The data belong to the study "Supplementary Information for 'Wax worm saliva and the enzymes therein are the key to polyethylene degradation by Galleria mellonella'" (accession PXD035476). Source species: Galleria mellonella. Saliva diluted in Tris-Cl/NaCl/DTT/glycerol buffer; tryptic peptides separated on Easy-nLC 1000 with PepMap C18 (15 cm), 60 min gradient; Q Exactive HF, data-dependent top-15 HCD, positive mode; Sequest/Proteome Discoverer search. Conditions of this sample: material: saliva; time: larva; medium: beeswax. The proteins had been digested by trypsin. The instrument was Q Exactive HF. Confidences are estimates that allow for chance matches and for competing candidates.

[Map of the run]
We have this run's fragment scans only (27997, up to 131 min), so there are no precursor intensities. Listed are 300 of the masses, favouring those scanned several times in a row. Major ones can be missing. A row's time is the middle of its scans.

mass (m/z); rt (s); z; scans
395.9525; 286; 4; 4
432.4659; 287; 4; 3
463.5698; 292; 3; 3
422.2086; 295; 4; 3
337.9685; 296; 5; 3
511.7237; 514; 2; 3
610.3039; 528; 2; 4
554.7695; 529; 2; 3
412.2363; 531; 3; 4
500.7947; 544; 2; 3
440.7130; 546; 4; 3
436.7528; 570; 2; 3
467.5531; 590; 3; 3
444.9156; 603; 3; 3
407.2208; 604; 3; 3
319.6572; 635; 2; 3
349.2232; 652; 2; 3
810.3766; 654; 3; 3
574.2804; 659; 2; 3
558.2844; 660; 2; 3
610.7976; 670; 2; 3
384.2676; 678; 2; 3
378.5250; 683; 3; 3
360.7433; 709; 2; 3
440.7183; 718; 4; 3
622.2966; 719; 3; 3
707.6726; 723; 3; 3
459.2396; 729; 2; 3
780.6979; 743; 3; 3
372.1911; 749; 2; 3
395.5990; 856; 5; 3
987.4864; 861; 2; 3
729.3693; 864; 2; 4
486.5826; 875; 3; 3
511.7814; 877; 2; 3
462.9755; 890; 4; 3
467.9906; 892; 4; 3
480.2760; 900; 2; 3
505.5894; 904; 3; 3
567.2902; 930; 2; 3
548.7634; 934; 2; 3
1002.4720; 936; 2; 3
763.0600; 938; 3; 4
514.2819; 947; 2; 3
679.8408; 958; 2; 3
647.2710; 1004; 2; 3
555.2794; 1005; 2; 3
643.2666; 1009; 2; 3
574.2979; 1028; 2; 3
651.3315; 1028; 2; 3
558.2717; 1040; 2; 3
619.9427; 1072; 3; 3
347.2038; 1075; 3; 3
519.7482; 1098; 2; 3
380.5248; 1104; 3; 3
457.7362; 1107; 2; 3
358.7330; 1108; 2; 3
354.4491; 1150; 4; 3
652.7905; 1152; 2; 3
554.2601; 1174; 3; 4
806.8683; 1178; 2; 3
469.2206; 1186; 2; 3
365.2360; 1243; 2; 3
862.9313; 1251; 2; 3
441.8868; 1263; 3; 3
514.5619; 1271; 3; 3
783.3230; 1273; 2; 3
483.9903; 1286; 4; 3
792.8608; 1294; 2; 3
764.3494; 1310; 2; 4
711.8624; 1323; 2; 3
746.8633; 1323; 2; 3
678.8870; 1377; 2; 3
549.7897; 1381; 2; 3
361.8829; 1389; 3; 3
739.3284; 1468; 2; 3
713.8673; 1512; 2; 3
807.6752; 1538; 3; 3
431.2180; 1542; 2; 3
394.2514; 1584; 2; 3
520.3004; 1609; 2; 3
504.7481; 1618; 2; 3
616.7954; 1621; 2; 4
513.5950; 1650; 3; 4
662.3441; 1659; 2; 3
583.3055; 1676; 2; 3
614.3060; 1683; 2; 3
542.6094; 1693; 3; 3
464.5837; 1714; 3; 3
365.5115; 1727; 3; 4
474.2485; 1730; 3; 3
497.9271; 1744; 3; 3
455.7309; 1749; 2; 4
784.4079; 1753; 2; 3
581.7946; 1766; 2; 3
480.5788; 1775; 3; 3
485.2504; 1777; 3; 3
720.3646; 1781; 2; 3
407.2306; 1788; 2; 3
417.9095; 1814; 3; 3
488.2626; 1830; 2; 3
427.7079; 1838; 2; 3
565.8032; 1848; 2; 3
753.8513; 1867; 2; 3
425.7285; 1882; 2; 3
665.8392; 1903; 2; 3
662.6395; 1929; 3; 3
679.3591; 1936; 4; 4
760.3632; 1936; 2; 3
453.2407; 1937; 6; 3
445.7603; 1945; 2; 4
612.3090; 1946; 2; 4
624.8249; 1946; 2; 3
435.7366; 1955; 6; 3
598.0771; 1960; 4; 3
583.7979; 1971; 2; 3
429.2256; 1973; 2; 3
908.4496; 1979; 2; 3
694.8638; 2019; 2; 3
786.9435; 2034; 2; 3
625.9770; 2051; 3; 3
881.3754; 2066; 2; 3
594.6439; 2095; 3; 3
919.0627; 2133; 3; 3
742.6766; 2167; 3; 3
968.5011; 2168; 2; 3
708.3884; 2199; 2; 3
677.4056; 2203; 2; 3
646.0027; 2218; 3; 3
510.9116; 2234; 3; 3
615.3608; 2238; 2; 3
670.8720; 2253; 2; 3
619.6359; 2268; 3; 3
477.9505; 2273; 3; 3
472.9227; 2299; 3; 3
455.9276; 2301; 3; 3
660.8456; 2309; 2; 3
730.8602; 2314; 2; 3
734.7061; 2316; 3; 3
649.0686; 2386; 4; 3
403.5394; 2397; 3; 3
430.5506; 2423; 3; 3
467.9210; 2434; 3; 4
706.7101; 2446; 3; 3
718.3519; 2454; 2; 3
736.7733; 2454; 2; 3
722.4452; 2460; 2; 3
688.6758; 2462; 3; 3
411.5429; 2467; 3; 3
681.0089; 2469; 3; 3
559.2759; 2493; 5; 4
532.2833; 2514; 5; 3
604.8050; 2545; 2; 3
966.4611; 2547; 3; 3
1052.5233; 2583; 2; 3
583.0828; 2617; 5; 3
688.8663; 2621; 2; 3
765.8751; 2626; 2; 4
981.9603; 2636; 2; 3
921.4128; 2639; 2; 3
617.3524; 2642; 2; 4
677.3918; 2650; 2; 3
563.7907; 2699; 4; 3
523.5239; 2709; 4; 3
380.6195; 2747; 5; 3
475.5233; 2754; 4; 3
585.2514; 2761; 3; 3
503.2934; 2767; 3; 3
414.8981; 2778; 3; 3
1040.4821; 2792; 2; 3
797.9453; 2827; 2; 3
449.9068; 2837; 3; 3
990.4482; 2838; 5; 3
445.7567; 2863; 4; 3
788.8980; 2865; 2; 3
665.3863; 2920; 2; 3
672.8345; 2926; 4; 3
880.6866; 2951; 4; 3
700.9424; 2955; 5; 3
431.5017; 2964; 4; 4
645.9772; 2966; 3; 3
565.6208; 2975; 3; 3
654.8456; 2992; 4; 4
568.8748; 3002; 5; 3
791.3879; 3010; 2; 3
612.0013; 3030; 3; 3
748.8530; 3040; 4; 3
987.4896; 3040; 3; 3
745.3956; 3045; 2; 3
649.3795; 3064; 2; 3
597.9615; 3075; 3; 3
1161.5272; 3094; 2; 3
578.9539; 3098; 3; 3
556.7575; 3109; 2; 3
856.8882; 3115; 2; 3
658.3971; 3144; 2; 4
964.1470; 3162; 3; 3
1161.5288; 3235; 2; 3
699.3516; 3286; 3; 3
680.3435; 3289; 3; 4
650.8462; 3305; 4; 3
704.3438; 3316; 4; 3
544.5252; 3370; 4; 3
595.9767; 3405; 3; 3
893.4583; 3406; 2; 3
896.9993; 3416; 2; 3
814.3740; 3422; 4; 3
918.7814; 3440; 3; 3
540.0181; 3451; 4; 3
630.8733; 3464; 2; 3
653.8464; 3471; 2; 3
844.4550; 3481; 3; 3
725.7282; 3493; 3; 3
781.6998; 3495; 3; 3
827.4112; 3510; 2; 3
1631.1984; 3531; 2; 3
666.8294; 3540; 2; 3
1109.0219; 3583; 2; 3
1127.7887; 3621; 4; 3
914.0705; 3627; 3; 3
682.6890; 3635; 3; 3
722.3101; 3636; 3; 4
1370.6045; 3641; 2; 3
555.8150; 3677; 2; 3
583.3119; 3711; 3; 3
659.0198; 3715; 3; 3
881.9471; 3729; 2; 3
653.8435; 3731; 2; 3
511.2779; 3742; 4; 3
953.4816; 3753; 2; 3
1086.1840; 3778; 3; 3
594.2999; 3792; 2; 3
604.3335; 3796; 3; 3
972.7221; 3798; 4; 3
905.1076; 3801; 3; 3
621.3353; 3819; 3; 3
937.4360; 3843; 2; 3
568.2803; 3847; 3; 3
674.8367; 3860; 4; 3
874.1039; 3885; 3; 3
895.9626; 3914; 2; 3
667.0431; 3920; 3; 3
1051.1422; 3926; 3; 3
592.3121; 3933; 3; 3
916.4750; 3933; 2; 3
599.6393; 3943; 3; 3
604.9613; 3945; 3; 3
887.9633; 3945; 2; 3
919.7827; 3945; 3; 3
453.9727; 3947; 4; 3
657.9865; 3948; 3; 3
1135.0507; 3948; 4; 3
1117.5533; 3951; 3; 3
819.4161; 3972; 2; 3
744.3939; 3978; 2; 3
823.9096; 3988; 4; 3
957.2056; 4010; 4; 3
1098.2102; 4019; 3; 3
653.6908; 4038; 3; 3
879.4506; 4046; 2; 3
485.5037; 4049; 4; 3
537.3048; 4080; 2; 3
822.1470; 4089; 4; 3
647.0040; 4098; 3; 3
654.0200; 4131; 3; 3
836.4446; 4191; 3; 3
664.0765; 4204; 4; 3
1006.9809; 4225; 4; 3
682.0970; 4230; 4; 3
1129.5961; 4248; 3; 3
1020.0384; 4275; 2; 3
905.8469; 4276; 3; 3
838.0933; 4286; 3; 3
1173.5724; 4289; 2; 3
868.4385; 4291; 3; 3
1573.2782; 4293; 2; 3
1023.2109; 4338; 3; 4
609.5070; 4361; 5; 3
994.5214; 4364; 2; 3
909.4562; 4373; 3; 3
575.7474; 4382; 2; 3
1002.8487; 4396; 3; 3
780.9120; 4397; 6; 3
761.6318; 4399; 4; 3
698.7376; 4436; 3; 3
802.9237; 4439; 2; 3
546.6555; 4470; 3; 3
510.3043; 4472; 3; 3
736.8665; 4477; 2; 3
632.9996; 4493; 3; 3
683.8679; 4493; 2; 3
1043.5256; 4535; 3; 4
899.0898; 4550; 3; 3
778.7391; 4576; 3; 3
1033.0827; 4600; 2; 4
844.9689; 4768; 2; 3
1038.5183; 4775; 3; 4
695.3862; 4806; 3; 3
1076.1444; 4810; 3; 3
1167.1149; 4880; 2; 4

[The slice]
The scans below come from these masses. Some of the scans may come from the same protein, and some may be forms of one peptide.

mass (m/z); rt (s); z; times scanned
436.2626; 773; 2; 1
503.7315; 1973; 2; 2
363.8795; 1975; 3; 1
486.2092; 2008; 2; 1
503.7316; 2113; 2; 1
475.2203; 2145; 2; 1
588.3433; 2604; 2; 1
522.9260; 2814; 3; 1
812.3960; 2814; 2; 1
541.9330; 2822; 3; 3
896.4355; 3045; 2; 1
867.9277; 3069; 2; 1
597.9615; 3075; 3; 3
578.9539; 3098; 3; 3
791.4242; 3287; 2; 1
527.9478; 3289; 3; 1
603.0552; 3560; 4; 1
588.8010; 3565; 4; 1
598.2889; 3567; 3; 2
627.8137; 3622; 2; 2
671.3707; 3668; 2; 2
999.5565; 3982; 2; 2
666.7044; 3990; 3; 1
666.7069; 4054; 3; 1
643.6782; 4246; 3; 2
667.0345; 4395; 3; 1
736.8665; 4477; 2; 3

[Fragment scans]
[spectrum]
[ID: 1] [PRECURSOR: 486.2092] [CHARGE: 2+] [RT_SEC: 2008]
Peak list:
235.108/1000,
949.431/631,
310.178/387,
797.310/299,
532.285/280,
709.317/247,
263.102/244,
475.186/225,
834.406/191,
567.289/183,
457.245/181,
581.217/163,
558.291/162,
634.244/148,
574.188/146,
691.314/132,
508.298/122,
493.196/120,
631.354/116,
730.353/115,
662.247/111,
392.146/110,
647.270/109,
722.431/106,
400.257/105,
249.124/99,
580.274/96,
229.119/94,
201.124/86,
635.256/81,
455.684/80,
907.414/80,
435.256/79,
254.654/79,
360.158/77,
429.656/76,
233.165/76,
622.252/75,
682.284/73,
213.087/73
Candidates:
#1 DFETFYK with a sodium ion in place of a proton (+21.982 Da) (unlocalised) (prob. 90%)
Protein: Arylphorin (LOC113516268, Q24995)
What each peak is: 235.108 a2, 263.102 b2, 310.178 y2, 457.245 y3, 558.291 y4, 634.244 a5, 662.247 b5, 691.314 y5-H2O, 709.317 y5

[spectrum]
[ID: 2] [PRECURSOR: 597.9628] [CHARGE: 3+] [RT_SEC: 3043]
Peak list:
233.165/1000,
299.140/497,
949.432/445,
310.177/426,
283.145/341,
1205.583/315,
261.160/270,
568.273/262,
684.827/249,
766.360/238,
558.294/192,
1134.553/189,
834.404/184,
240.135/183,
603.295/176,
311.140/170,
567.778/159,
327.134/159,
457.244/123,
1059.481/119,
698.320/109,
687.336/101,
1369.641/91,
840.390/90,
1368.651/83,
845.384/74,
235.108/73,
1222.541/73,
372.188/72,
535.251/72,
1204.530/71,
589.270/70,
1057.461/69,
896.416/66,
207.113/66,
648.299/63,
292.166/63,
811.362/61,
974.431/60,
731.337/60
Against scan 1, this peptide measures about 820.46 Da heavier. Shared peaks include that scan's y2, y3 and y4.
Candidates:
#1 LFYYAK(cam)DFETFYK (prob. 90%)
Protein: Arylphorin (LOC113516268, Q24995)
What each peak is: 207.113 YA-CO internal, 233.165 a2, 235.108 YA internal, 261.160 b2, 283.145 FY-CO internal, 292.166 y2-H2O, 299.140 YY-CO internal, 310.177 y2, 311.140 FY internal, 327.134 YY internal, 372.188 AK(cam)D internal, 457.244 y3, 535.251 YAK(cam)D internal, 558.294 y4, 567.778 y8 2+, 603.295 y9 2+, 684.827 y10 2+, 687.336 y5, 766.360 y11 2+, 834.404 y6, 949.432 y7, 1134.553 y8, 1205.583 y9, 1368.651 y10

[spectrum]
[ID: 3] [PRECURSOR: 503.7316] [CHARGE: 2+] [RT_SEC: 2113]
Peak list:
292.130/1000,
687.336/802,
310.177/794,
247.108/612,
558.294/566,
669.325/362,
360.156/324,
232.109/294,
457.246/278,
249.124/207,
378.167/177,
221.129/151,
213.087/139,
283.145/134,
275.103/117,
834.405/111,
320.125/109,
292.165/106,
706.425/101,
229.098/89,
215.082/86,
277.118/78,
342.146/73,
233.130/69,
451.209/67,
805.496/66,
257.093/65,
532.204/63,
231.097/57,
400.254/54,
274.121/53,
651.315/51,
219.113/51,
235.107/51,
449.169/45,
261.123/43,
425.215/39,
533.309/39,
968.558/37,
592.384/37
Compared with scan 1, this peptide measures about 35.04 Da heavier. Shared peaks include scan 1's y2, y3 and y4.
Candidates:
#1 (cam)-DFETFYK (prob. 70%)
#2 D(cam)FETFYK (prob. 20%)
Positional isomers that this scan does not fully resolve.
Protein: Arylphorin (LOC113516268, Q24995)
What each peak is (best match): 213.087 ET-H2O internal, 221.129 TF-CO internal, 231.097 ET internal, 249.124 TF internal, 277.118 FE internal, 292.130 a2, 292.165 y2-H2O, 310.177 y2, 320.125 b2, 360.156 FET-H2O internal, 378.167 FET internal, 449.169 b3, 457.246 y3, 532.204 b4-H2O, 558.294 y4, 669.325 y5-H2O, 687.336 y5, 834.405 y6

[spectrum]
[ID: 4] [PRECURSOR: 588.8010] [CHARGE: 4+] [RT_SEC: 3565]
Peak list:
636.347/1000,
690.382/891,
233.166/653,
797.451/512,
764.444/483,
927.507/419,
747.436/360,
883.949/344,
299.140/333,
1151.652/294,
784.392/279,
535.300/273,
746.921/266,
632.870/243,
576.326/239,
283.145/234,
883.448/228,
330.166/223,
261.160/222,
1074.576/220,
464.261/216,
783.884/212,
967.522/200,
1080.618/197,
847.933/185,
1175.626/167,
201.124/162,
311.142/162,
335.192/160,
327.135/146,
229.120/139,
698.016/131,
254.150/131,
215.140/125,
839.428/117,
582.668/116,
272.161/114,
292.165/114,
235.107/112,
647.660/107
Relative to scan 2, the neutral mass is about 560.31 Da heavier. The peaks in common include scan 2's b2. Shifted by that mass, divided by the ion's charge: scan 2's y8 2+ to 847.933 (y14 2+ here), y9 2+ to 883.448 (y15 2+ here).
Candidates:
#1 LFYYAKDFETFYKTAAFAR (prob. 99%)
Protein: Arylphorin (LOC113516268, Q24995)
What each peak is: 233.166 a2, 235.107 YA internal, 261.160 b2, 283.145 FY-CO internal, 292.165 YK internal, 299.140 YY-CO internal, 311.142 FY internal, 327.135 YY internal, 464.261 y4, 535.300 y5, 636.347 y6, 698.016 y17 3+, 764.444 y7, 783.884 y13 2+, 784.392 y13 2+ isotope, 847.933 y14 2+, 883.448 y15 2+, 883.949 y15 2+ isotope, 927.507 y8, 1074.576 y9, 1175.626 y10

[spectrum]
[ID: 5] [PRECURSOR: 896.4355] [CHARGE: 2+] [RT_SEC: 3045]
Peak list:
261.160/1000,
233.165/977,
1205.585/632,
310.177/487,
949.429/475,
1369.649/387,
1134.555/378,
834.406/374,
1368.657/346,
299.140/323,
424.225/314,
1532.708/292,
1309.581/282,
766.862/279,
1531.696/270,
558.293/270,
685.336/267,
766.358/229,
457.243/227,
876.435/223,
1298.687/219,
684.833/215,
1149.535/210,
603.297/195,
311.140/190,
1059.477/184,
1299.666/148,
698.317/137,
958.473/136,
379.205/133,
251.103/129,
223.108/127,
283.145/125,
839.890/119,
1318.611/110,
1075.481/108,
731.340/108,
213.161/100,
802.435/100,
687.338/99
Same neutral mass as scan 2, at another charge and at about the same time. The peaks in common include scan 2's y6, y7, y8, y9, y9 2+, y10, y10 2+ and y11 2+.
Candidates:
#1 LFYYAK(cam)DFETFYK (prob. 75%)
Protein: Arylphorin (LOC113516268, Q24995), if the peptide is right
What each peak is: 233.165 a2, 261.160 b2, 283.145 FY-CO internal, 310.177 y2, 311.140 FY internal, 424.225 b3, 457.243 y3, 558.293 y4, 603.297 y9 2+, 684.833 y10 2+, 685.336 y10 2+ isotope, 687.338 y5, 766.358 y11 2+, 766.862 y11 2+ isotope, 834.406 y6, 839.890 y12 2+, 949.429 y7, 958.473 b7, 1134.555 y8, 1205.585 y9, 1318.611 b10-NH3, 1368.657 y10, 1369.649 y10 isotope, 1531.696 y11, 1532.708 y11 isotope

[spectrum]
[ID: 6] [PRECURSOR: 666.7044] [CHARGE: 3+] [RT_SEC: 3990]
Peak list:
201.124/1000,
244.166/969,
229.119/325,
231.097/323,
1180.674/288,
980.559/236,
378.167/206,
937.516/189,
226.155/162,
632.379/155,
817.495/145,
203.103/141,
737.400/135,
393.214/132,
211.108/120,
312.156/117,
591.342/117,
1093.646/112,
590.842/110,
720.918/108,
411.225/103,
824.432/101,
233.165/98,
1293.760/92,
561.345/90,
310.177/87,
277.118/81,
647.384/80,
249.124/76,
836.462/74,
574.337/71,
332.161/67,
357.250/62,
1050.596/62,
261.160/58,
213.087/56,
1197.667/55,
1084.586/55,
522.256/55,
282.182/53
Candidates:
#1 EVVTEFLSLYK(cam)AGFIPK (prob. 90%)
Protein: Arylphorin (LOC113516268, Q24995)
What each peak is: 201.124 a2, 203.103 TE-CO internal, 211.108 b2-H2O, 213.087 TE-H2O internal, 226.155 y2-H2O, 229.119 b2, 231.097 TE internal, 233.165 FL-CO internal, 244.166 y2, 249.124 EF-CO internal, 261.160 FL internal, 277.118 EF internal, 310.177 b3-H2O, 357.250 y3, 378.167 TEF internal, 411.225 b4-H2O, 561.345 y5, 590.842 y10 2+, 591.342 y10 2+ isotope, 632.379 y6, 647.384 y11 2+, 720.918 y12 2+, 817.495 y7, 980.559 y8, 1093.646 y9, 1180.674 y10, 1293.760 y11

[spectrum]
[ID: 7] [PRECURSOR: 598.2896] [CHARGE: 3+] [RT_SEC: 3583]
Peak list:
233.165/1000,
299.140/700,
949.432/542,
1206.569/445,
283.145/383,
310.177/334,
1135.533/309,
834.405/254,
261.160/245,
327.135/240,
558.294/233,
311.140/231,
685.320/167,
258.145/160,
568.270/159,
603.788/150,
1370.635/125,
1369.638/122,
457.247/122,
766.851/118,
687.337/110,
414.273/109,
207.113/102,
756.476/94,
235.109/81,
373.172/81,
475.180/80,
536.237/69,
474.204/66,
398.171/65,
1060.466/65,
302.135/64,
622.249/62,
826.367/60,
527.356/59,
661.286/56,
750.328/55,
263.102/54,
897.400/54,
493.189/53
Against scan 2, this peptide measures about 0.98 Da heavier. The peaks in common include that scan's b2, y2, y3, y4, y5, y6 and y7. Moved by the same mass, divided by the ion's charge: scan 2's y8 to 1135.533, y8 2+ to 568.270, y9 to 1206.569, y9 2+ to 603.788, y10 to 1369.638.
Candidates:
#1 LFYYAK(cm)DFETFYK (prob. 75%)
Protein: Arylphorin (LOC113516268, Q24995), if the peptide is right
What each peak is: 207.113 YA-CO internal, 233.165 a2, 235.109 YA internal, 258.145 AK(cm) internal, 261.160 b2, 263.102 DF internal, 283.145 FY-CO internal, 299.140 YY-CO internal, 302.135 K(cm)D internal, 310.177 y2, 311.140 FY internal, 327.135 YY internal, 373.172 AK(cm)D internal, 398.171 YYA internal, 457.247 y3, 474.204 FYY internal, 536.237 YAK(cm)D internal, 558.294 y4, 568.270 y8 2+, 603.788 y9 2+, 685.320 y10 2+, 687.337 y5, 766.851 y11 2+, 834.405 y6, 949.432 y7, 1135.533 y8, 1206.569 y9, 1369.638 y10, 1370.635 y10 isotope

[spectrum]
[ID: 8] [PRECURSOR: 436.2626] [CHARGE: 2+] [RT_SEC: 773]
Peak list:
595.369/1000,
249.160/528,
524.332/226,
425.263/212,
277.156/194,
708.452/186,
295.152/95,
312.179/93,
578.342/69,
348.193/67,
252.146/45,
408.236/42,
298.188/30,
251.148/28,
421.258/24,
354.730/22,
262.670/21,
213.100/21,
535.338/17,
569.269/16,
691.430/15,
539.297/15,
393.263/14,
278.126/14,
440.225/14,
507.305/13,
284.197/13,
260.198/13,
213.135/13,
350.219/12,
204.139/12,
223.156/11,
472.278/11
Candidates:
#1 YLAVIHR (prob. 50%)
#2 YIAVIHR (prob. 50%)
The sequence fits with Ile and with Leu.
Protein: Arylphorin (LOC113516268, Q24995)
What each peak is (best match): 249.160 a2, 262.670 y4 2+, 277.156 b2, 284.197 LAV internal, 295.152 y2-NH3, 298.188 y5 2+, 312.179 y2, 348.193 b3, 350.219 VIH internal, 354.730 y6 2+, 408.236 y3-NH3, 421.258 AVIH internal, 425.263 y3, 507.305 y4-NH3, 524.332 y4, 578.342 y5-NH3, 595.369 y5, 691.430 y6-NH3, 708.452 y6

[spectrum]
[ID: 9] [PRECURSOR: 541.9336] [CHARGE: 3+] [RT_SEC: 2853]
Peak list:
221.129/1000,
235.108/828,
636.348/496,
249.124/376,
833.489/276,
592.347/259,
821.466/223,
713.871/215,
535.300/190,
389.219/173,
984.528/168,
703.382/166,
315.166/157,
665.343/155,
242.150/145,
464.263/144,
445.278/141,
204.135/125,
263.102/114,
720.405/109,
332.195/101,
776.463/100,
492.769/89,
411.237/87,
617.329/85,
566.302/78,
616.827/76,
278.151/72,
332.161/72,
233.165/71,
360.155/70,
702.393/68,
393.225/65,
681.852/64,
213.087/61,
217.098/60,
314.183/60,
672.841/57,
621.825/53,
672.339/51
Against scan 4, the neutral mass is about 728.40 Da lighter. The peaks in common include that scan's y4, y5 and y6.
Candidates:
#1 DFETFYK(cam)TAAFAR (prob. 90%)
Protein: Arylphorin (LOC113516268, Q24995)
What each peak is: 235.108 a2, 263.102 b2, 393.225 y3, 411.237 y7 2+, 464.263 y4, 492.769 y8 2+, 535.300 y5, 566.302 y9 2+, 616.827 y10 2+, 617.329 y10 2+ isotope, 636.348 y6, 672.339 y11-H2O 2+, 672.841 y11-NH3 2+, 821.466 y7, 984.528 y8

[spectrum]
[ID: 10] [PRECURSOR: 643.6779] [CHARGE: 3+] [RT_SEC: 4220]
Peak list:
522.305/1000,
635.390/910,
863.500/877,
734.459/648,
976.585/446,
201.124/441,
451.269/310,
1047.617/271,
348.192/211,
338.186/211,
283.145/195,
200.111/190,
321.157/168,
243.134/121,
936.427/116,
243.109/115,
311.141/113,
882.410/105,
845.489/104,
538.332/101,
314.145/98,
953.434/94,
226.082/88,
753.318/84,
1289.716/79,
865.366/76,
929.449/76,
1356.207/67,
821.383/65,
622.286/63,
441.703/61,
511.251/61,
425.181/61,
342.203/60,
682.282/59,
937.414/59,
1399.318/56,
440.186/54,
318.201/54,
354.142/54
Candidates:
#1 SIFYENQALEVIALYR (prob. 99%)
Protein: Arylphorin (LOC113516268, Q24995)
What each peak is: 201.124 b2, 243.109 NQ internal, 243.134 LE internal, 283.145 FY-CO internal, 311.141 FY internal, 314.145 NQA internal, 318.201 y5 2+, 321.157 y2-NH3, 338.186 y2, 342.203 LEV internal, 348.192 b3, 440.186 FYE internal, 451.269 y3, 511.251 b4, 522.305 y4, 622.286 b5-H2O, 635.390 y5, 734.459 y6, 845.489 y7-H2O, 863.500 y7, 865.366 b7-NH3, 882.410 b7, 936.427 b8-NH3, 953.434 b8, 976.585 y8, 1047.617 y9, 1289.716 y11

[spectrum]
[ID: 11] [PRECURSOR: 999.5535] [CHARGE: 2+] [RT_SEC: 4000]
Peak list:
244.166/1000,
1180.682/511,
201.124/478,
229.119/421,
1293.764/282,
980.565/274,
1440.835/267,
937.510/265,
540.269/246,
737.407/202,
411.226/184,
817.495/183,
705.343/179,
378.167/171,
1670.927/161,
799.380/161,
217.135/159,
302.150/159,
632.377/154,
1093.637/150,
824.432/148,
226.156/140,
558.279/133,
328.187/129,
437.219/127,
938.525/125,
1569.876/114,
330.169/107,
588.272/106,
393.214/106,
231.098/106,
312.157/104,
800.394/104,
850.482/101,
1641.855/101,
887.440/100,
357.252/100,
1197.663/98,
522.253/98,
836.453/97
Same neutral mass as scan 6, at another charge and at about the same time. Recurring here: scan 6's y2, y3, y6, y7, y8, y9, y10 and y11.
Candidates:
#1 EVVTEFLSLYK(cam)AGFIPK (prob. 90%)
Protein: Arylphorin (LOC113516268, Q24995)
What each peak is: 201.124 a2, 226.156 y2-H2O, 229.119 b2, 231.098 TE internal, 244.166 y2, 312.157 VTE-H2O internal, 328.187 b3, 330.169 VTE internal, 357.252 y3, 378.167 TEF internal, 411.226 b4-H2O, 540.269 b5-H2O, 558.279 b5, 632.377 y6, 705.343 b6, 817.495 y7, 887.440 b8-H2O, 980.565 y8, 1093.637 y9, 1180.682 y10, 1293.764 y11, 1440.835 y12, 1569.876 y13, 1641.855 b14, 1670.927 y14

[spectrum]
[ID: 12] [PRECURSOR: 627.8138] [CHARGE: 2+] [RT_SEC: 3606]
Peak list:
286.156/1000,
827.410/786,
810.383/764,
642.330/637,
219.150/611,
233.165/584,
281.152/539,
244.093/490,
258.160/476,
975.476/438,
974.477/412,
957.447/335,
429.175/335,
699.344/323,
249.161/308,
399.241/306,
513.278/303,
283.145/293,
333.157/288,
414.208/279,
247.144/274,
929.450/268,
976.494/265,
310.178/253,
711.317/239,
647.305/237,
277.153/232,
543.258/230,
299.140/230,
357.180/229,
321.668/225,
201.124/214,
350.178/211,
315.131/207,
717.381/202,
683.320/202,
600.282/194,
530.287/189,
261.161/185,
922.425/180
Candidates:
#1 VWLNEGQFVY (prob. 99%)
Protein: Arylphorin (LOC113516268, Q24995)
What each peak is: 219.150 FV-CO internal, 244.093 NE internal, 247.144 FV internal, 258.160 a2, 281.152 y2, 286.156 b2, 315.131 EGQ internal, 333.157 GQF internal, 357.180 LNE internal, 399.241 b3, 429.175 NEGQ internal, 513.278 b4, 543.258 WLNE internal, 642.330 b5, 699.344 b6, 810.383 b7-NH3, 827.410 b7, 957.447 b8-NH3, 974.477 b8, 975.476 b8 isotope

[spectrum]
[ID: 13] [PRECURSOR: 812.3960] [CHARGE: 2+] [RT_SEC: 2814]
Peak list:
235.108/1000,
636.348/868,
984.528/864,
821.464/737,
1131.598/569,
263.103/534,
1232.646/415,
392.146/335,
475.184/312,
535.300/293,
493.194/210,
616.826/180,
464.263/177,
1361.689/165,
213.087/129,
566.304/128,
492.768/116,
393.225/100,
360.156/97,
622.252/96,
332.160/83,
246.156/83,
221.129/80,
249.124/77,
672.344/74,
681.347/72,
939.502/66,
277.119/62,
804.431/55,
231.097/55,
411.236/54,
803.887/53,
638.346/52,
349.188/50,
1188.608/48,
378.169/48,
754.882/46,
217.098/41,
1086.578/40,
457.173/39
The same neutral mass as scan 9, at another charge. Shared peaks include scan 9's y5, y6, y7, y7 2+, y8, y8 2+, y9 2+ and y10 2+.
Candidates:
#1 DFETFYK(cam)TAAFAR (prob. 90%)
Protein: Arylphorin (LOC113516268, Q24995)
What each peak is: 213.087 ET-H2O internal, 221.129 TF-CO internal, 231.097 ET internal, 235.108 a2, 246.156 y2, 249.124 TF internal, 263.103 b2, 277.119 FE internal, 349.188 YK(cam) internal, 360.156 FET-H2O internal, 378.169 FET internal, 392.146 b3, 393.225 y3, 411.236 y7 2+, 464.263 y4, 475.184 b4-H2O, 492.768 y8 2+, 493.194 b4, 535.300 y5, 566.304 y9 2+, 616.826 y10 2+, 622.252 b5-H2O, 636.348 y6, 672.344 y11-H2O 2+, 681.347 y11 2+, 754.882 y12 2+, 803.887 precursor-NH3 2+, 804.431 y7-NH3, 821.464 y7, 984.528 y8, 1131.598 y9, 1232.646 y10, 1361.689 y11

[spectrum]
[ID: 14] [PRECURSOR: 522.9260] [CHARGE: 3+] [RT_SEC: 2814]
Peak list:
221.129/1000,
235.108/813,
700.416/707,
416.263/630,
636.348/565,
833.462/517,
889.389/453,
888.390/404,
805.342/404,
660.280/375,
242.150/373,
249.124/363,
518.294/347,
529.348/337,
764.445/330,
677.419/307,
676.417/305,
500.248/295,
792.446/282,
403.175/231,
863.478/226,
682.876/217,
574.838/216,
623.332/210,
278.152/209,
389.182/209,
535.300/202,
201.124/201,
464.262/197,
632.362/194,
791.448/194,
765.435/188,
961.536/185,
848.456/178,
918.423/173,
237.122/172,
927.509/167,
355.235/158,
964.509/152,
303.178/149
Compared with scan 13, the neutral mass is about 57.02 Da lighter. Shared peaks include that scan's y4, y5 and y6. Moved by the same mass: that scan's y7 to 764.445, y8 to 927.509.
Candidates:
#1 DFETFYKTAAFAR (prob. 90%)
Protein: Arylphorin (LOC113516268, Q24995)
What each peak is: 235.108 a2, 464.262 y4, 535.300 y5, 636.348 y6, 764.445 y7, 927.509 y8
Probably mixed in: DRVEC(cam)LDFILQR (3+, m/z 521.94): 303.178 y2, 416.263 y3, 500.248 b4, 529.348 y4, 660.280 b5, 676.417 y5, 791.448 y6, 888.390 b7

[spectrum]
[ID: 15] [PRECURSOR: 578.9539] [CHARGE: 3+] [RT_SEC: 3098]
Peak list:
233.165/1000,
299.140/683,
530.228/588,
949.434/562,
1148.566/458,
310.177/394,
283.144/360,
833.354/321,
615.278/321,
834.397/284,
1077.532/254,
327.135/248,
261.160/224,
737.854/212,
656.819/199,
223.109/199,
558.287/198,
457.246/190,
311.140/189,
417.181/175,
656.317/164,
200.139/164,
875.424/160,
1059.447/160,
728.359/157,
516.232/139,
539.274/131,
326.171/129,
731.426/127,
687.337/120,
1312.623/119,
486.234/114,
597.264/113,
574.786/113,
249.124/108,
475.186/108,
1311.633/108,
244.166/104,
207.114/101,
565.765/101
Relative to scan 2, this peptide measures about 57.03 Da lighter. Recurring here: that scan's b2, y2, y3, y4, y5, y6 and y7. Moved by the same mass, divided by the ion's charge: scan 2's y8 to 1077.532, y8 2+ to 539.274, y9 to 1148.566, y9 2+ to 574.786, y10 to 1311.633.
Candidates:
#1 LFYYAKDFETFYK (prob. 99%)
Protein: Arylphorin (LOC113516268, Q24995)
What each peak is: 200.139 AK internal, 233.165 a2, 249.124 TF internal, 261.160 b2, 283.144 FY-CO internal, 299.140 YY-CO internal, 310.177 y2, 311.140 FY internal, 327.135 YY internal, 457.246 y3, 539.274 y8 2+, 558.287 y4, 574.786 y9 2+, 656.317 y10 2+, 656.819 y10 2+ isotope, 687.337 y5, 737.854 y11 2+, 834.397 y6, 949.434 y7, 1077.532 y8, 1148.566 y9, 1311.633 y10

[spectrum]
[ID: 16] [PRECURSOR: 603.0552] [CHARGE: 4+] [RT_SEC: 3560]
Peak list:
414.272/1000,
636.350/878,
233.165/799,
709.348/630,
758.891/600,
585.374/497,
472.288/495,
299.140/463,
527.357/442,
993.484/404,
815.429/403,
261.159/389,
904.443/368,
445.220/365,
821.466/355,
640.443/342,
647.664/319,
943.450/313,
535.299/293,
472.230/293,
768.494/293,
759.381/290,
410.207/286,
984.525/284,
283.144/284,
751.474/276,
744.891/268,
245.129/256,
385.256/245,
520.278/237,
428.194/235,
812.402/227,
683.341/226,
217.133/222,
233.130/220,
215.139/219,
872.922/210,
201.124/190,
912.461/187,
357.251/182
Candidates:
#1 LFYYAKDFETFYK(cam)TAAFAR (prob. 40%)
Protein: Arylphorin (LOC113516268, Q24995), if the peptide is right
What each peak is: 233.165 a2, 261.159 b2, 535.299 y5, 636.350 y6, 812.402 y13 2+, 821.466 y7, 984.525 y8, 993.484 y16 2+

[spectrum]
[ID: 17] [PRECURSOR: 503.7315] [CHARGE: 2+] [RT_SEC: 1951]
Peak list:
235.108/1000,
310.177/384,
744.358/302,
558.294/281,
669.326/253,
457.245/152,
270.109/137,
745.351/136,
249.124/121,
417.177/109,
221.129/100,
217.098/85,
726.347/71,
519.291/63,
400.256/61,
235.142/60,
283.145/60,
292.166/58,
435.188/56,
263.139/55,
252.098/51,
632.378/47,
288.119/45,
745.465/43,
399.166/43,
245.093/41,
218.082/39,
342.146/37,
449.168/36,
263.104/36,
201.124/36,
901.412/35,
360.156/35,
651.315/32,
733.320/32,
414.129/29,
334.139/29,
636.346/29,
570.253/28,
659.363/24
Compared with scan 1, the neutral mass is about 35.04 Da heavier. Shared peaks include that scan's b2, y2, y3 and y4. Shifted by that mass: scan 1's y5 to 744.358.
Candidates:
#1 DFE(cam)TFYK (prob. 90%)
Protein: Arylphorin (LOC113516268, Q24995)
What each peak is: 221.129 TF-CO internal, 235.108 a2, 245.093 b2-H2O, 249.124 TF internal, 263.104 b2, 270.109 E(cam)T-H2O internal, 288.119 E(cam)T internal, 292.166 y2-H2O, 310.177 y2, 334.139 FE(cam) internal, 417.177 FE(cam)T-H2O internal, 435.188 FE(cam)T internal, 449.168 b3, 457.245 y3, 558.294 y4, 726.347 y5-H2O, 744.358 y5

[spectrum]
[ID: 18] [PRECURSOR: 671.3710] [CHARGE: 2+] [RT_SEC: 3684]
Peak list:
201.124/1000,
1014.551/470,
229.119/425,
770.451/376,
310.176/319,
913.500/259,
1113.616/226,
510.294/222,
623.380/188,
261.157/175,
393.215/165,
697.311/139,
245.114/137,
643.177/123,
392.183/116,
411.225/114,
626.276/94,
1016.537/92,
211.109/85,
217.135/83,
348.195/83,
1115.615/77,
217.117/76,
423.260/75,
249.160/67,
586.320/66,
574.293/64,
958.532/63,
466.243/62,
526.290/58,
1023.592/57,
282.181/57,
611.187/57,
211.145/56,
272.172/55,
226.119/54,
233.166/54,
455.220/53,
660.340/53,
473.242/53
Relative to scan 11, the neutral mass is about 656.37 Da lighter. The peaks in common include scan 11's b2. Shifted by that mass: scan 11's y13 to 913.500 (y7 here), y14 to 1014.551 (y8 here).
Candidates:
#1 EVVTE(me)FLSLYK (prob. 90%)
Protein: Arylphorin (LOC113516268, Q24995)
What each peak is: 201.124 a2, 211.109 b2-H2O, 217.117 TE(me)-CO internal, 229.119 b2, 245.114 TE(me) internal, 310.176 y2, 348.195 FLS internal, 392.183 TE(me)F internal, 411.225 b4-H2O, 423.260 y3, 510.294 y4, 623.380 y5, 770.451 y6, 913.500 y7, 1014.551 y8, 1113.616 y9

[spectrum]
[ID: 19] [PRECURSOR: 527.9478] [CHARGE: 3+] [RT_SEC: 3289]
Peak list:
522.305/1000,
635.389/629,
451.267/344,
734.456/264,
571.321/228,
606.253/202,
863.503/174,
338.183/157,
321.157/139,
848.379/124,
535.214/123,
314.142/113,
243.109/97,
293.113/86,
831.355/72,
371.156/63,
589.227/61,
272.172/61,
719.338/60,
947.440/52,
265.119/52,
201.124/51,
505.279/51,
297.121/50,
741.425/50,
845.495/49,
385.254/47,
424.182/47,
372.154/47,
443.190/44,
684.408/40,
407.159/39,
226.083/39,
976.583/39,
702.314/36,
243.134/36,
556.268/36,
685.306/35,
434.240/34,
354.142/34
Relative to scan 10, the neutral mass is about 347.19 Da lighter. Recurring here: scan 10's y2, y3, y4, y5, y6, y7 and y8. Shifted by that mass: scan 10's b7 to 535.214 (b4 here), b8 to 606.253 (b5 here).
Candidates:
#1 YENQALEVIALYR (prob. 99%)
Protein: Arylphorin (LOC113516268, Q24995)
What each peak is: 243.109 NQ internal, 243.134 LE internal, 265.119 a2, 293.113 b2, 321.157 y2-NH3, 338.183 y2, 354.142 ENQ-H2O internal, 372.154 ENQ internal, 407.159 b3, 434.240 y3-NH3, 443.190 ENQA internal, 451.267 y3, 505.279 y4-NH3, 522.305 y4, 535.214 b4, 589.227 b5-NH3, 606.253 b5, 635.389 y5, 702.314 b6-NH3, 719.338 b6, 734.456 y6, 831.355 b7-NH3, 845.495 y7-H2O, 848.379 b7, 863.503 y7, 947.440 b8, 976.583 y8

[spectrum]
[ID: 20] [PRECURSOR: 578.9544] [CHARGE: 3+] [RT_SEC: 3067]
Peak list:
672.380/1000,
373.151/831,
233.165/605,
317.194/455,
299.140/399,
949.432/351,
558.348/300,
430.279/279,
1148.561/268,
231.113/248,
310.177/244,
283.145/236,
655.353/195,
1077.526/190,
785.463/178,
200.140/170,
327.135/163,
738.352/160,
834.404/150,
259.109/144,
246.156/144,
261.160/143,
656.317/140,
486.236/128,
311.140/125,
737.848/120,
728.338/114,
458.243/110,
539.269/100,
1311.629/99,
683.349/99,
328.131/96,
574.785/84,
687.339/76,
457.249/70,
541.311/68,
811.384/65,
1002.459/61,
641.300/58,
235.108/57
Same precursor as scan 15. Shared peaks include that scan's y7, y8, y8 2+, y9, y9 2+, y10, y10 2+ and y11 2+.
Candidates:
#1 LFYYAKDFETFYK (prob. 99%)
Protein: Arylphorin (LOC113516268, Q24995)
What each peak is: 233.165 a2, 261.160 b2, 310.177 y2, 457.249 y3, 539.269 y8 2+, 574.785 y9 2+, 656.317 y10 2+, 687.339 y5, 737.848 y11 2+, 738.352 y11 2+ isotope, 811.384 y12 2+, 834.404 y6, 949.432 y7, 1077.526 y8, 1148.561 y9, 1311.629 y10

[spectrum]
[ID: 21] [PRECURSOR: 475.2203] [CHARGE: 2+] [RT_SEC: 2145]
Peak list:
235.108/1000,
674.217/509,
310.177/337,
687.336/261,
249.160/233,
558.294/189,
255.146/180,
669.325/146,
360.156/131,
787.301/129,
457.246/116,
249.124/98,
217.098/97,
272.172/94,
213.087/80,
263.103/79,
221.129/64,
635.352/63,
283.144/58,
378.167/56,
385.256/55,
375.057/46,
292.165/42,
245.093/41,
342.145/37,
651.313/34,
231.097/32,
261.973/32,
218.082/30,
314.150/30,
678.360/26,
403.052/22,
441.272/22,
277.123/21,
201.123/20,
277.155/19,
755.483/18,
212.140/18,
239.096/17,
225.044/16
Against scan 17, this peptide measures about 57.02 Da lighter. Shared peaks include scan 17's b2, y2, y3 and y4. Shifted by that mass: scan 17's y5 to 687.336.
Candidates:
#1 DFETFYK (prob. 98%)
Protein: Arylphorin (LOC113516268, Q24995)
What each peak is: 213.087 ET-H2O internal, 221.129 TF-CO internal, 231.097 ET internal, 235.108 a2, 245.093 b2-H2O, 249.124 TF internal, 263.103 b2, 292.165 y2-H2O, 310.177 y2, 360.156 FET-H2O internal, 378.167 FET internal, 457.246 y3, 558.294 y4, 669.325 y5-H2O, 687.336 y5

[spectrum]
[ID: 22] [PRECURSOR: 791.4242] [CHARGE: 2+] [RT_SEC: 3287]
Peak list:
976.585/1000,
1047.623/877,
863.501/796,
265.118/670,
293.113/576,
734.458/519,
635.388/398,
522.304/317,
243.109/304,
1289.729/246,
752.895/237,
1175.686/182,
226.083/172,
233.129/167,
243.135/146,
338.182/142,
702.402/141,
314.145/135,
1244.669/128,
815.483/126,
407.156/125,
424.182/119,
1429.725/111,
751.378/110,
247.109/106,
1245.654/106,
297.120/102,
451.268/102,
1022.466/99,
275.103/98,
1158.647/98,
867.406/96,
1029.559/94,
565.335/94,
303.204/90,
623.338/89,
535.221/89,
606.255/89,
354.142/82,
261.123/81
Same neutral mass as scan 19, in a different charge state and at about the same time. The peaks in common include scan 19's b5, y2, y3, y4, y5, y6, y7 and y8.
Candidates:
#1 YENQALEVIALYR (prob. 99%)
Protein: Arylphorin (LOC113516268, Q24995)
What each peak is: 243.109 NQ internal, 243.135 LE internal, 265.118 a2, 275.103 b2-H2O, 293.113 b2, 314.145 NQA internal, 338.182 y2, 407.156 b3, 451.268 y3, 522.304 y4, 535.221 b4, 606.255 b5, 635.388 y5, 734.458 y6, 863.501 y7, 976.585 y8, 1047.623 y9, 1158.647 y10-NH3, 1175.686 y10, 1244.669 b11, 1289.729 y11

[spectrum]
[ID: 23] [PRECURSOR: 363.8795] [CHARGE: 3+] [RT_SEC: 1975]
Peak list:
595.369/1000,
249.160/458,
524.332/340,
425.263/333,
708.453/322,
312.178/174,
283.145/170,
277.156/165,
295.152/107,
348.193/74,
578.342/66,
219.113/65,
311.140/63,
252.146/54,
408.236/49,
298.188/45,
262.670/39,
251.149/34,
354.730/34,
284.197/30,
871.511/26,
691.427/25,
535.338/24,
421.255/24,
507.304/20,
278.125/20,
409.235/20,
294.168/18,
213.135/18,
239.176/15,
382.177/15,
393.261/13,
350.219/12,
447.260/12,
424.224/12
Candidates:
#1 AFYLAVIHR (prob. 50%)
#2 AFYIAVIHR (prob. 50%)
The sequence fits with Ile and with Leu.
Protein: Arylphorin (LOC113516268, Q24995)
What each peak is (best match): 213.135 y3 2+, 219.113 b2, 249.160 YL-CO internal, 251.149 IH internal, 262.670 y4 2+, 277.156 YL internal, 283.145 FY-CO internal, 284.197 LAV internal, 294.168 y2-H2O, 295.152 y2-NH3, 298.188 y5 2+, 311.140 FY internal, 312.178 y2, 348.193 YLA internal, 350.219 VIH internal, 354.730 y6 2+, 382.177 b3, 408.236 y3-NH3, 421.255 AVIH internal, 424.224 FYL internal, 425.263 y3, 447.260 YLAV internal, 507.304 y4-NH3, 524.332 y4, 578.342 y5-NH3, 595.369 y5, 691.427 y6-NH3, 708.453 y6, 871.511 y7

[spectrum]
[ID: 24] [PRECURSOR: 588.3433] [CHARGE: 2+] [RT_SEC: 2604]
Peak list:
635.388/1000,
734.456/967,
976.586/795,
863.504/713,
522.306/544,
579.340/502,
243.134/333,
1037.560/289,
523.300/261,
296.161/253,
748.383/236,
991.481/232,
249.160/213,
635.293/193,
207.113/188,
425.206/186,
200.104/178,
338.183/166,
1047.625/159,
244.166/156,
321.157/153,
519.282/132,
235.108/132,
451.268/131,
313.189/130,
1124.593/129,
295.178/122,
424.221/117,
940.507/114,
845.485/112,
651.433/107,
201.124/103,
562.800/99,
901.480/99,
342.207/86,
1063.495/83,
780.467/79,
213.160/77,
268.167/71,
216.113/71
Compared with scan 19, this peptide measures about 406.15 Da lighter. Recurring here: scan 19's y2, y3, y4, y5, y6, y7 and y8. Shifted by that mass: scan 19's b5 to 200.104 (b2 here), b6 to 313.189 (b3 here).
Candidates:
#1 QALEVIALYR (prob. 99%)
Protein: Arylphorin (LOC113516268, Q24995)
What each peak is: 200.104 b2, 213.160 VI internal, 243.134 LE internal, 295.178 b3-H2O, 296.161 b3-NH3, 313.189 b3, 321.157 y2-NH3, 338.183 y2, 424.221 b4-H2O, 425.206 b4-NH3, 451.268 y3, 522.306 y4, 579.340 precursor-H2O 2+, 635.388 y5, 734.456 y6, 845.485 y7-H2O, 863.504 y7, 976.586 y8, 1047.625 y9

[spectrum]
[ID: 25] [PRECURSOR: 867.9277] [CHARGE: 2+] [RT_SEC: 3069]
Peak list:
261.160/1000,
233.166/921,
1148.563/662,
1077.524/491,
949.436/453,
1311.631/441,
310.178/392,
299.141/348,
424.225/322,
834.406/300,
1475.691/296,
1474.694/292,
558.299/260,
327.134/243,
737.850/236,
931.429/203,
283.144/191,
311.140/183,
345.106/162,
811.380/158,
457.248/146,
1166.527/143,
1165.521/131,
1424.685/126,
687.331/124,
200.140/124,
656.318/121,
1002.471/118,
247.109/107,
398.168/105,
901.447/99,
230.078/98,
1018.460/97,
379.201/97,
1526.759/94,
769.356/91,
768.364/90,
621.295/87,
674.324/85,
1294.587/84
The same neutral mass as scan 20, at another charge and at about the same time. Shared peaks include that scan's y6, y7, y8, y9, y10, y10 2+, y11 2+ and y12 2+.
Candidates:
#1 LFYYAKDFETFYK (prob. 99%)
Protein: Arylphorin (LOC113516268, Q24995)
What each peak is: 200.140 AK internal, 233.166 a2, 261.160 b2, 283.144 FY-CO internal, 299.141 YY-CO internal, 310.178 y2, 311.140 FY internal, 327.134 YY internal, 424.225 b3, 457.248 y3, 558.299 y4, 656.318 y10 2+, 687.331 y5, 737.850 y11 2+, 811.380 y12 2+, 834.406 y6, 901.447 b7, 931.429 y7-H2O, 949.436 y7, 1077.524 y8, 1148.563 y9, 1294.587 y10-NH3, 1311.631 y10, 1474.694 y11, 1475.691 y11 isotope

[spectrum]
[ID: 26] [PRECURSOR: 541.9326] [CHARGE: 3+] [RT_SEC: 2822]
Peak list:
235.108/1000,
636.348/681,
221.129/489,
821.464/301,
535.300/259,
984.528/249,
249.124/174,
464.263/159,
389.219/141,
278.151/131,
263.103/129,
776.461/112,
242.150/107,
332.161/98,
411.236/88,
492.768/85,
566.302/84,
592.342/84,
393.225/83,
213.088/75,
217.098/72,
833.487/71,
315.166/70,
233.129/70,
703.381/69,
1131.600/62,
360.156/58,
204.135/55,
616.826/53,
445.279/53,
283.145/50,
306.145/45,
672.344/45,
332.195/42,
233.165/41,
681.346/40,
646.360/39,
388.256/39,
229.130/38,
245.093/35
Same neutral mass as scan 13, at another charge and at about the same time. The peaks in common include scan 13's y7, y7 2+, y8, y8 2+, y9, y9 2+, y10 2+ and y11 2+.
Candidates:
#1 DFETFYK(cam)TAAFAR (prob. 90%)
Protein: Arylphorin (LOC113516268, Q24995)
What each peak is: 221.129 TF-CO internal, 229.130 y2-NH3, 235.108 a2, 245.093 b2-H2O, 249.124 TF internal, 263.103 b2, 393.225 y3, 411.236 y7 2+, 464.263 y4, 492.768 y8 2+, 535.300 y5, 566.302 y9 2+, 616.826 y10 2+, 636.348 y6, 672.344 y11-H2O 2+, 681.346 y11 2+, 821.464 y7, 984.528 y8, 1131.600 y9

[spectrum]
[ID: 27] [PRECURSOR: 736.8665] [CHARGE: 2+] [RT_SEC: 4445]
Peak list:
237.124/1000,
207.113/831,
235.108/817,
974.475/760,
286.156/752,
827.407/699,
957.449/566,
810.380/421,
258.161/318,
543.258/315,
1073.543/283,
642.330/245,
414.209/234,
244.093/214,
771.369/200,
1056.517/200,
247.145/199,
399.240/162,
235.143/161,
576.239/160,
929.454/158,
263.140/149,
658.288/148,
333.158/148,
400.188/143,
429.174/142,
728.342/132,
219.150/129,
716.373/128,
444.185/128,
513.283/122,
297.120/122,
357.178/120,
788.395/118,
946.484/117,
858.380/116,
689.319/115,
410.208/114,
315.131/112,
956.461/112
Against scan 12, the neutral mass is about 218.11 Da heavier. Recurring here: scan 12's b2, b3, b4, b5, b7 and b8.
Candidates:
#1 VWLNEGQFVYAF (prob. 99%)
Protein: Arylphorin (LOC113516268, Q24995)
What each peak is: 207.113 YA-CO internal, 219.150 FV-CO internal, 235.108 YA internal, 235.143 VY-CO internal, 237.124 y2, 244.093 NE internal, 247.145 FV internal, 258.161 a2, 263.140 VY internal, 286.156 b2, 297.120 EGQ-H2O internal, 315.131 EGQ internal, 333.158 GQF internal, 357.178 LNE internal, 399.240 b3, 400.188 y3, 410.208 FVY internal, 429.174 NEGQ internal, 513.283 b4, 543.258 WLNE internal, 642.330 b5, 810.380 b7-NH3, 827.407 b7, 946.484 a8, 956.461 b8-H2O, 957.449 b8-NH3, 974.475 b8, 1056.517 b9-NH3, 1073.543 b9

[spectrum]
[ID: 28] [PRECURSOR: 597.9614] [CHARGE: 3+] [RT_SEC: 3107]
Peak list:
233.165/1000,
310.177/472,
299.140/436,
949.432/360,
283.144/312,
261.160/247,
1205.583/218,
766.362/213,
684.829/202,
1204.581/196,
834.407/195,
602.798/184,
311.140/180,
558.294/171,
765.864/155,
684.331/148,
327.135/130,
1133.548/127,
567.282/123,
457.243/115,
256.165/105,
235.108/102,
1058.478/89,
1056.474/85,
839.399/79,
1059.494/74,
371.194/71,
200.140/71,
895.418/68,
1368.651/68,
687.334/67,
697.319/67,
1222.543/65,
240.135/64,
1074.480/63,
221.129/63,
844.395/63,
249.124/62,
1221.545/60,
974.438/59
Same precursor as scan 2. The peaks in common include scan 2's y4, y5, y6, y7, y9, y10, y10 2+ and y11 2+.
Candidates:
#1 LFYYAK(cam)DFETFYK (prob. 75%)
Protein: Arylphorin (LOC113516268, Q24995), if the peptide is right
What each peak is: 221.129 TF-CO internal, 233.165 a2, 235.108 YA internal, 249.124 TF internal, 261.160 b2, 283.144 FY-CO internal, 299.140 YY-CO internal, 310.177 y2, 311.140 FY internal, 327.135 YY internal, 457.243 y3, 558.294 y4, 684.829 y10 2+, 687.334 y5, 766.362 y11 2+, 834.407 y6, 949.432 y7, 1205.583 y9, 1368.651 y10

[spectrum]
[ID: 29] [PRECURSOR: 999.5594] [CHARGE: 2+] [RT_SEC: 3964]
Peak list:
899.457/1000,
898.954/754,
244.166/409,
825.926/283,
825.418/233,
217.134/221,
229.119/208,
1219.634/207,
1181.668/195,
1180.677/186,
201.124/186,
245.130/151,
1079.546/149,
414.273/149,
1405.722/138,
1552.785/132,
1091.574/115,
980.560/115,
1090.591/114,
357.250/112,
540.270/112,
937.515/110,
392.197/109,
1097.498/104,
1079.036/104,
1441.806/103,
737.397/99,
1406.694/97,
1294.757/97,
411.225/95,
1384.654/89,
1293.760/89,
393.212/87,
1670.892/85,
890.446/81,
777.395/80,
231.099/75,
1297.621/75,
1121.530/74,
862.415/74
Candidates:
#1 EVVTEFLSLYK(cam)AGFIPK (prob. 35%)
Protein: Arylphorin (LOC113516268, Q24995), if the peptide is right
What each peak is: 201.124 a2, 229.119 b2, 244.166 y2, 357.250 y3, 411.225 b4-H2O, 540.270 b5-H2O, 980.560 y8, 1180.677 y10, 1293.760 y11, 1294.757 y11 isotope

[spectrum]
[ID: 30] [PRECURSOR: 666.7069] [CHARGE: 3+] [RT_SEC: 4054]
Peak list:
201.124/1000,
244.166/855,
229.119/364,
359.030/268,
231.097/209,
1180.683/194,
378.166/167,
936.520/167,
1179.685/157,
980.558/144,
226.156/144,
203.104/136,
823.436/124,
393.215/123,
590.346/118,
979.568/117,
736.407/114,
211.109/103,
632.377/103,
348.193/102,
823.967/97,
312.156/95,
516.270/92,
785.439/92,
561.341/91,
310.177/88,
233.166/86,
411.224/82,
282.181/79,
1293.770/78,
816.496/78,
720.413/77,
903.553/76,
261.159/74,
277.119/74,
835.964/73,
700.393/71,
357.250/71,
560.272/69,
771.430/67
The same neutral mass as scan 11, at another charge. Shared peaks include scan 11's b2, y2, y3, y6, y8, y10 and y11.
Candidates:
#1 EVVTEFLSLYK(cam)AGFIPK (prob. 75%)
Protein: Arylphorin (LOC113516268, Q24995), if the peptide is right
What each peak is: 201.124 a2, 203.104 TE-CO internal, 211.109 b2-H2O, 226.156 y2-H2O, 229.119 b2, 231.097 TE internal, 233.166 FL-CO internal, 244.166 y2, 261.159 FL internal, 277.119 EF internal, 310.177 b3-H2O, 348.193 FLS internal, 357.250 y3, 378.166 TEF internal, 411.224 b4-H2O, 561.341 y5, 632.377 y6, 785.439 y13 2+, 835.964 y14 2+, 980.558 y8, 1180.683 y10, 1293.770 y11

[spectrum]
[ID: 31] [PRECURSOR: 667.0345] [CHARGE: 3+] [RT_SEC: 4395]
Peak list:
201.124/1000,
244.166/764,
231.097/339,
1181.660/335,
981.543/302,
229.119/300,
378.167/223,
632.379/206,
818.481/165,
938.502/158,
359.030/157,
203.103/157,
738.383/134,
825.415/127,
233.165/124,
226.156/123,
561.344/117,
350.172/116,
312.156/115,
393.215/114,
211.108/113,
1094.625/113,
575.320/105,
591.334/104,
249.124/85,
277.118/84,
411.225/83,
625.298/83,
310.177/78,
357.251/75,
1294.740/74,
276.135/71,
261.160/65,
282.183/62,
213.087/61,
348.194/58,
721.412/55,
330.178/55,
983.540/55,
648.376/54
Against scan 11, the neutral mass is about 0.99 Da heavier. The peaks in common include that scan's b2, y2, y3 and y6. Shifted by that mass: scan 11's y7 to 818.481, y8 to 981.543, y9 to 1094.625, y10 to 1181.660, y11 to 1294.740.
Candidates:
#1 EVVTEFLSLYK(cm)AGFIPK (prob. 75%)
Protein: Arylphorin (LOC113516268, Q24995), if the peptide is right
What each peak is: 201.124 a2, 203.103 TE-CO internal, 211.108 b2-H2O, 213.087 TE-H2O internal, 226.156 y2-H2O, 229.119 b2, 231.097 TE internal, 233.165 FL-CO internal, 244.166 y2, 249.124 EF-CO internal, 261.160 FL internal, 276.135 AGF internal, 277.118 EF internal, 310.177 b3-H2O, 348.194 FLS internal, 350.172 YK(cm) internal, 357.251 y3, 378.167 TEF internal, 411.225 b4-H2O, 561.344 y5, 591.334 y10 2+, 632.379 y6, 721.412 y12 2+, 818.481 y7, 981.543 y8, 1094.625 y9, 1181.660 y10, 1294.740 y11

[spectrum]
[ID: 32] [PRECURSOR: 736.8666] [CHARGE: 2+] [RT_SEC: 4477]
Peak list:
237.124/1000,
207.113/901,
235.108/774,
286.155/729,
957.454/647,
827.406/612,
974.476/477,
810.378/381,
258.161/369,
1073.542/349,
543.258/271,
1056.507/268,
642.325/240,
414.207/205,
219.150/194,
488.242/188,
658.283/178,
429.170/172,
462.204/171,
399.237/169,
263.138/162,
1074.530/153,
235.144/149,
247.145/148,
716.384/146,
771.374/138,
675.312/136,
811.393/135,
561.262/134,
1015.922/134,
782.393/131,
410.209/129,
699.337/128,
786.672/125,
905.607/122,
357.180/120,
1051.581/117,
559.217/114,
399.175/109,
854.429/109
Same precursor as scan 27. Recurring here: that scan's b2, b3, b5, b7, b8, b9 and y2.
Candidates:
#1 VWLNEGQFVYAF (prob. 99%)
Protein: Arylphorin (LOC113516268, Q24995)
What each peak is: 207.113 YA-CO internal, 219.150 FV-CO internal, 235.108 YA internal, 235.144 VY-CO internal, 237.124 y2, 247.145 FV internal, 258.161 a2, 263.138 VY internal, 286.155 b2, 357.180 LNE internal, 399.237 b3, 410.209 FVY internal, 429.170 NEGQ internal, 543.258 WLNE internal, 642.325 b5, 810.378 b7-NH3, 827.406 b7, 957.454 b8-NH3, 974.476 b8, 1056.507 b9-NH3, 1073.542 b9

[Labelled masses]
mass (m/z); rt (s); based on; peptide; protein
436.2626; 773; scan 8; YLAVIHR (I or L uncertain); LOC113516268
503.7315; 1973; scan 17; DFE(cam)TFYK; LOC113516268
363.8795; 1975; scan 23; AFYLAVIHR (I or L uncertain); LOC113516268
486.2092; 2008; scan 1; DFETFYK with a sodium ion in place of a proton (+21.982 Da) (unlocalised); LOC113516268
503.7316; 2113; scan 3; (cam)-DFETFYK (site uncertain); LOC113516268
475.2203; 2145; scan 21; DFETFYK; LOC113516268
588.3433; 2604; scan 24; QALEVIALYR; LOC113516268
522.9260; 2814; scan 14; DFETFYKTAAFAR; LOC113516268
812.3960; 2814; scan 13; DFETFYK(cam)TAAFAR; LOC113516268
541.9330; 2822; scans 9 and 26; DFETFYK(cam)TAAFAR; LOC113516268
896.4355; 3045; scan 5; LFYYAK(cam)DFETFYK (uncertain); LOC113516268, if the peptide is right
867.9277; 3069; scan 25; LFYYAKDFETFYK; LOC113516268
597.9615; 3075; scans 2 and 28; LFYYAK(cam)DFETFYK; LOC113516268
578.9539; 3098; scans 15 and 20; LFYYAKDFETFYK; LOC113516268
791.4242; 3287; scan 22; YENQALEVIALYR; LOC113516268
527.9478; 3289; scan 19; YENQALEVIALYR; LOC113516268
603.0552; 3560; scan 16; LFYYAKDFETFYK(cam)TAAFAR (only a guess); LOC113516268, if the peptide is right
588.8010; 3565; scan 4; LFYYAKDFETFYKTAAFAR; LOC113516268
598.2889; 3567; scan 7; LFYYAK(cm)DFETFYK (uncertain); LOC113516268, if the peptide is right
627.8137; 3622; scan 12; VWLNEGQFVY; LOC113516268
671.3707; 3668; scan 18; EVVTE(me)FLSLYK; LOC113516268
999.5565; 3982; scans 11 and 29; EVVTEFLSLYK(cam)AGFIPK; LOC113516268
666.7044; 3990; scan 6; EVVTEFLSLYK(cam)AGFIPK; LOC113516268
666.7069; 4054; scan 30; EVVTEFLSLYK(cam)AGFIPK (uncertain); LOC113516268, if the peptide is right
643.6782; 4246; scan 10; SIFYENQALEVIALYR; LOC113516268
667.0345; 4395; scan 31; EVVTEFLSLYK(cm)AGFIPK (uncertain); LOC113516268, if the peptide is right
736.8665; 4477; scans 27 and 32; VWLNEGQFVYAF; LOC113516268

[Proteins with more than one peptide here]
- Scans 1, 2, 3, 4, 6, 8, 9, 10, 11, 12, 13, 14, 15, 17, 18, 19, 20, 21, 22, 23, 24, 25, 26, 27 and 32: 13 peptides of Arylphorin (LOC113516268, Q24995). These scans cover residues 77-93 and 98-151 of its 702 residues. Scans 5, 7, 16, 28, 29, 30 and 31 may belong here too.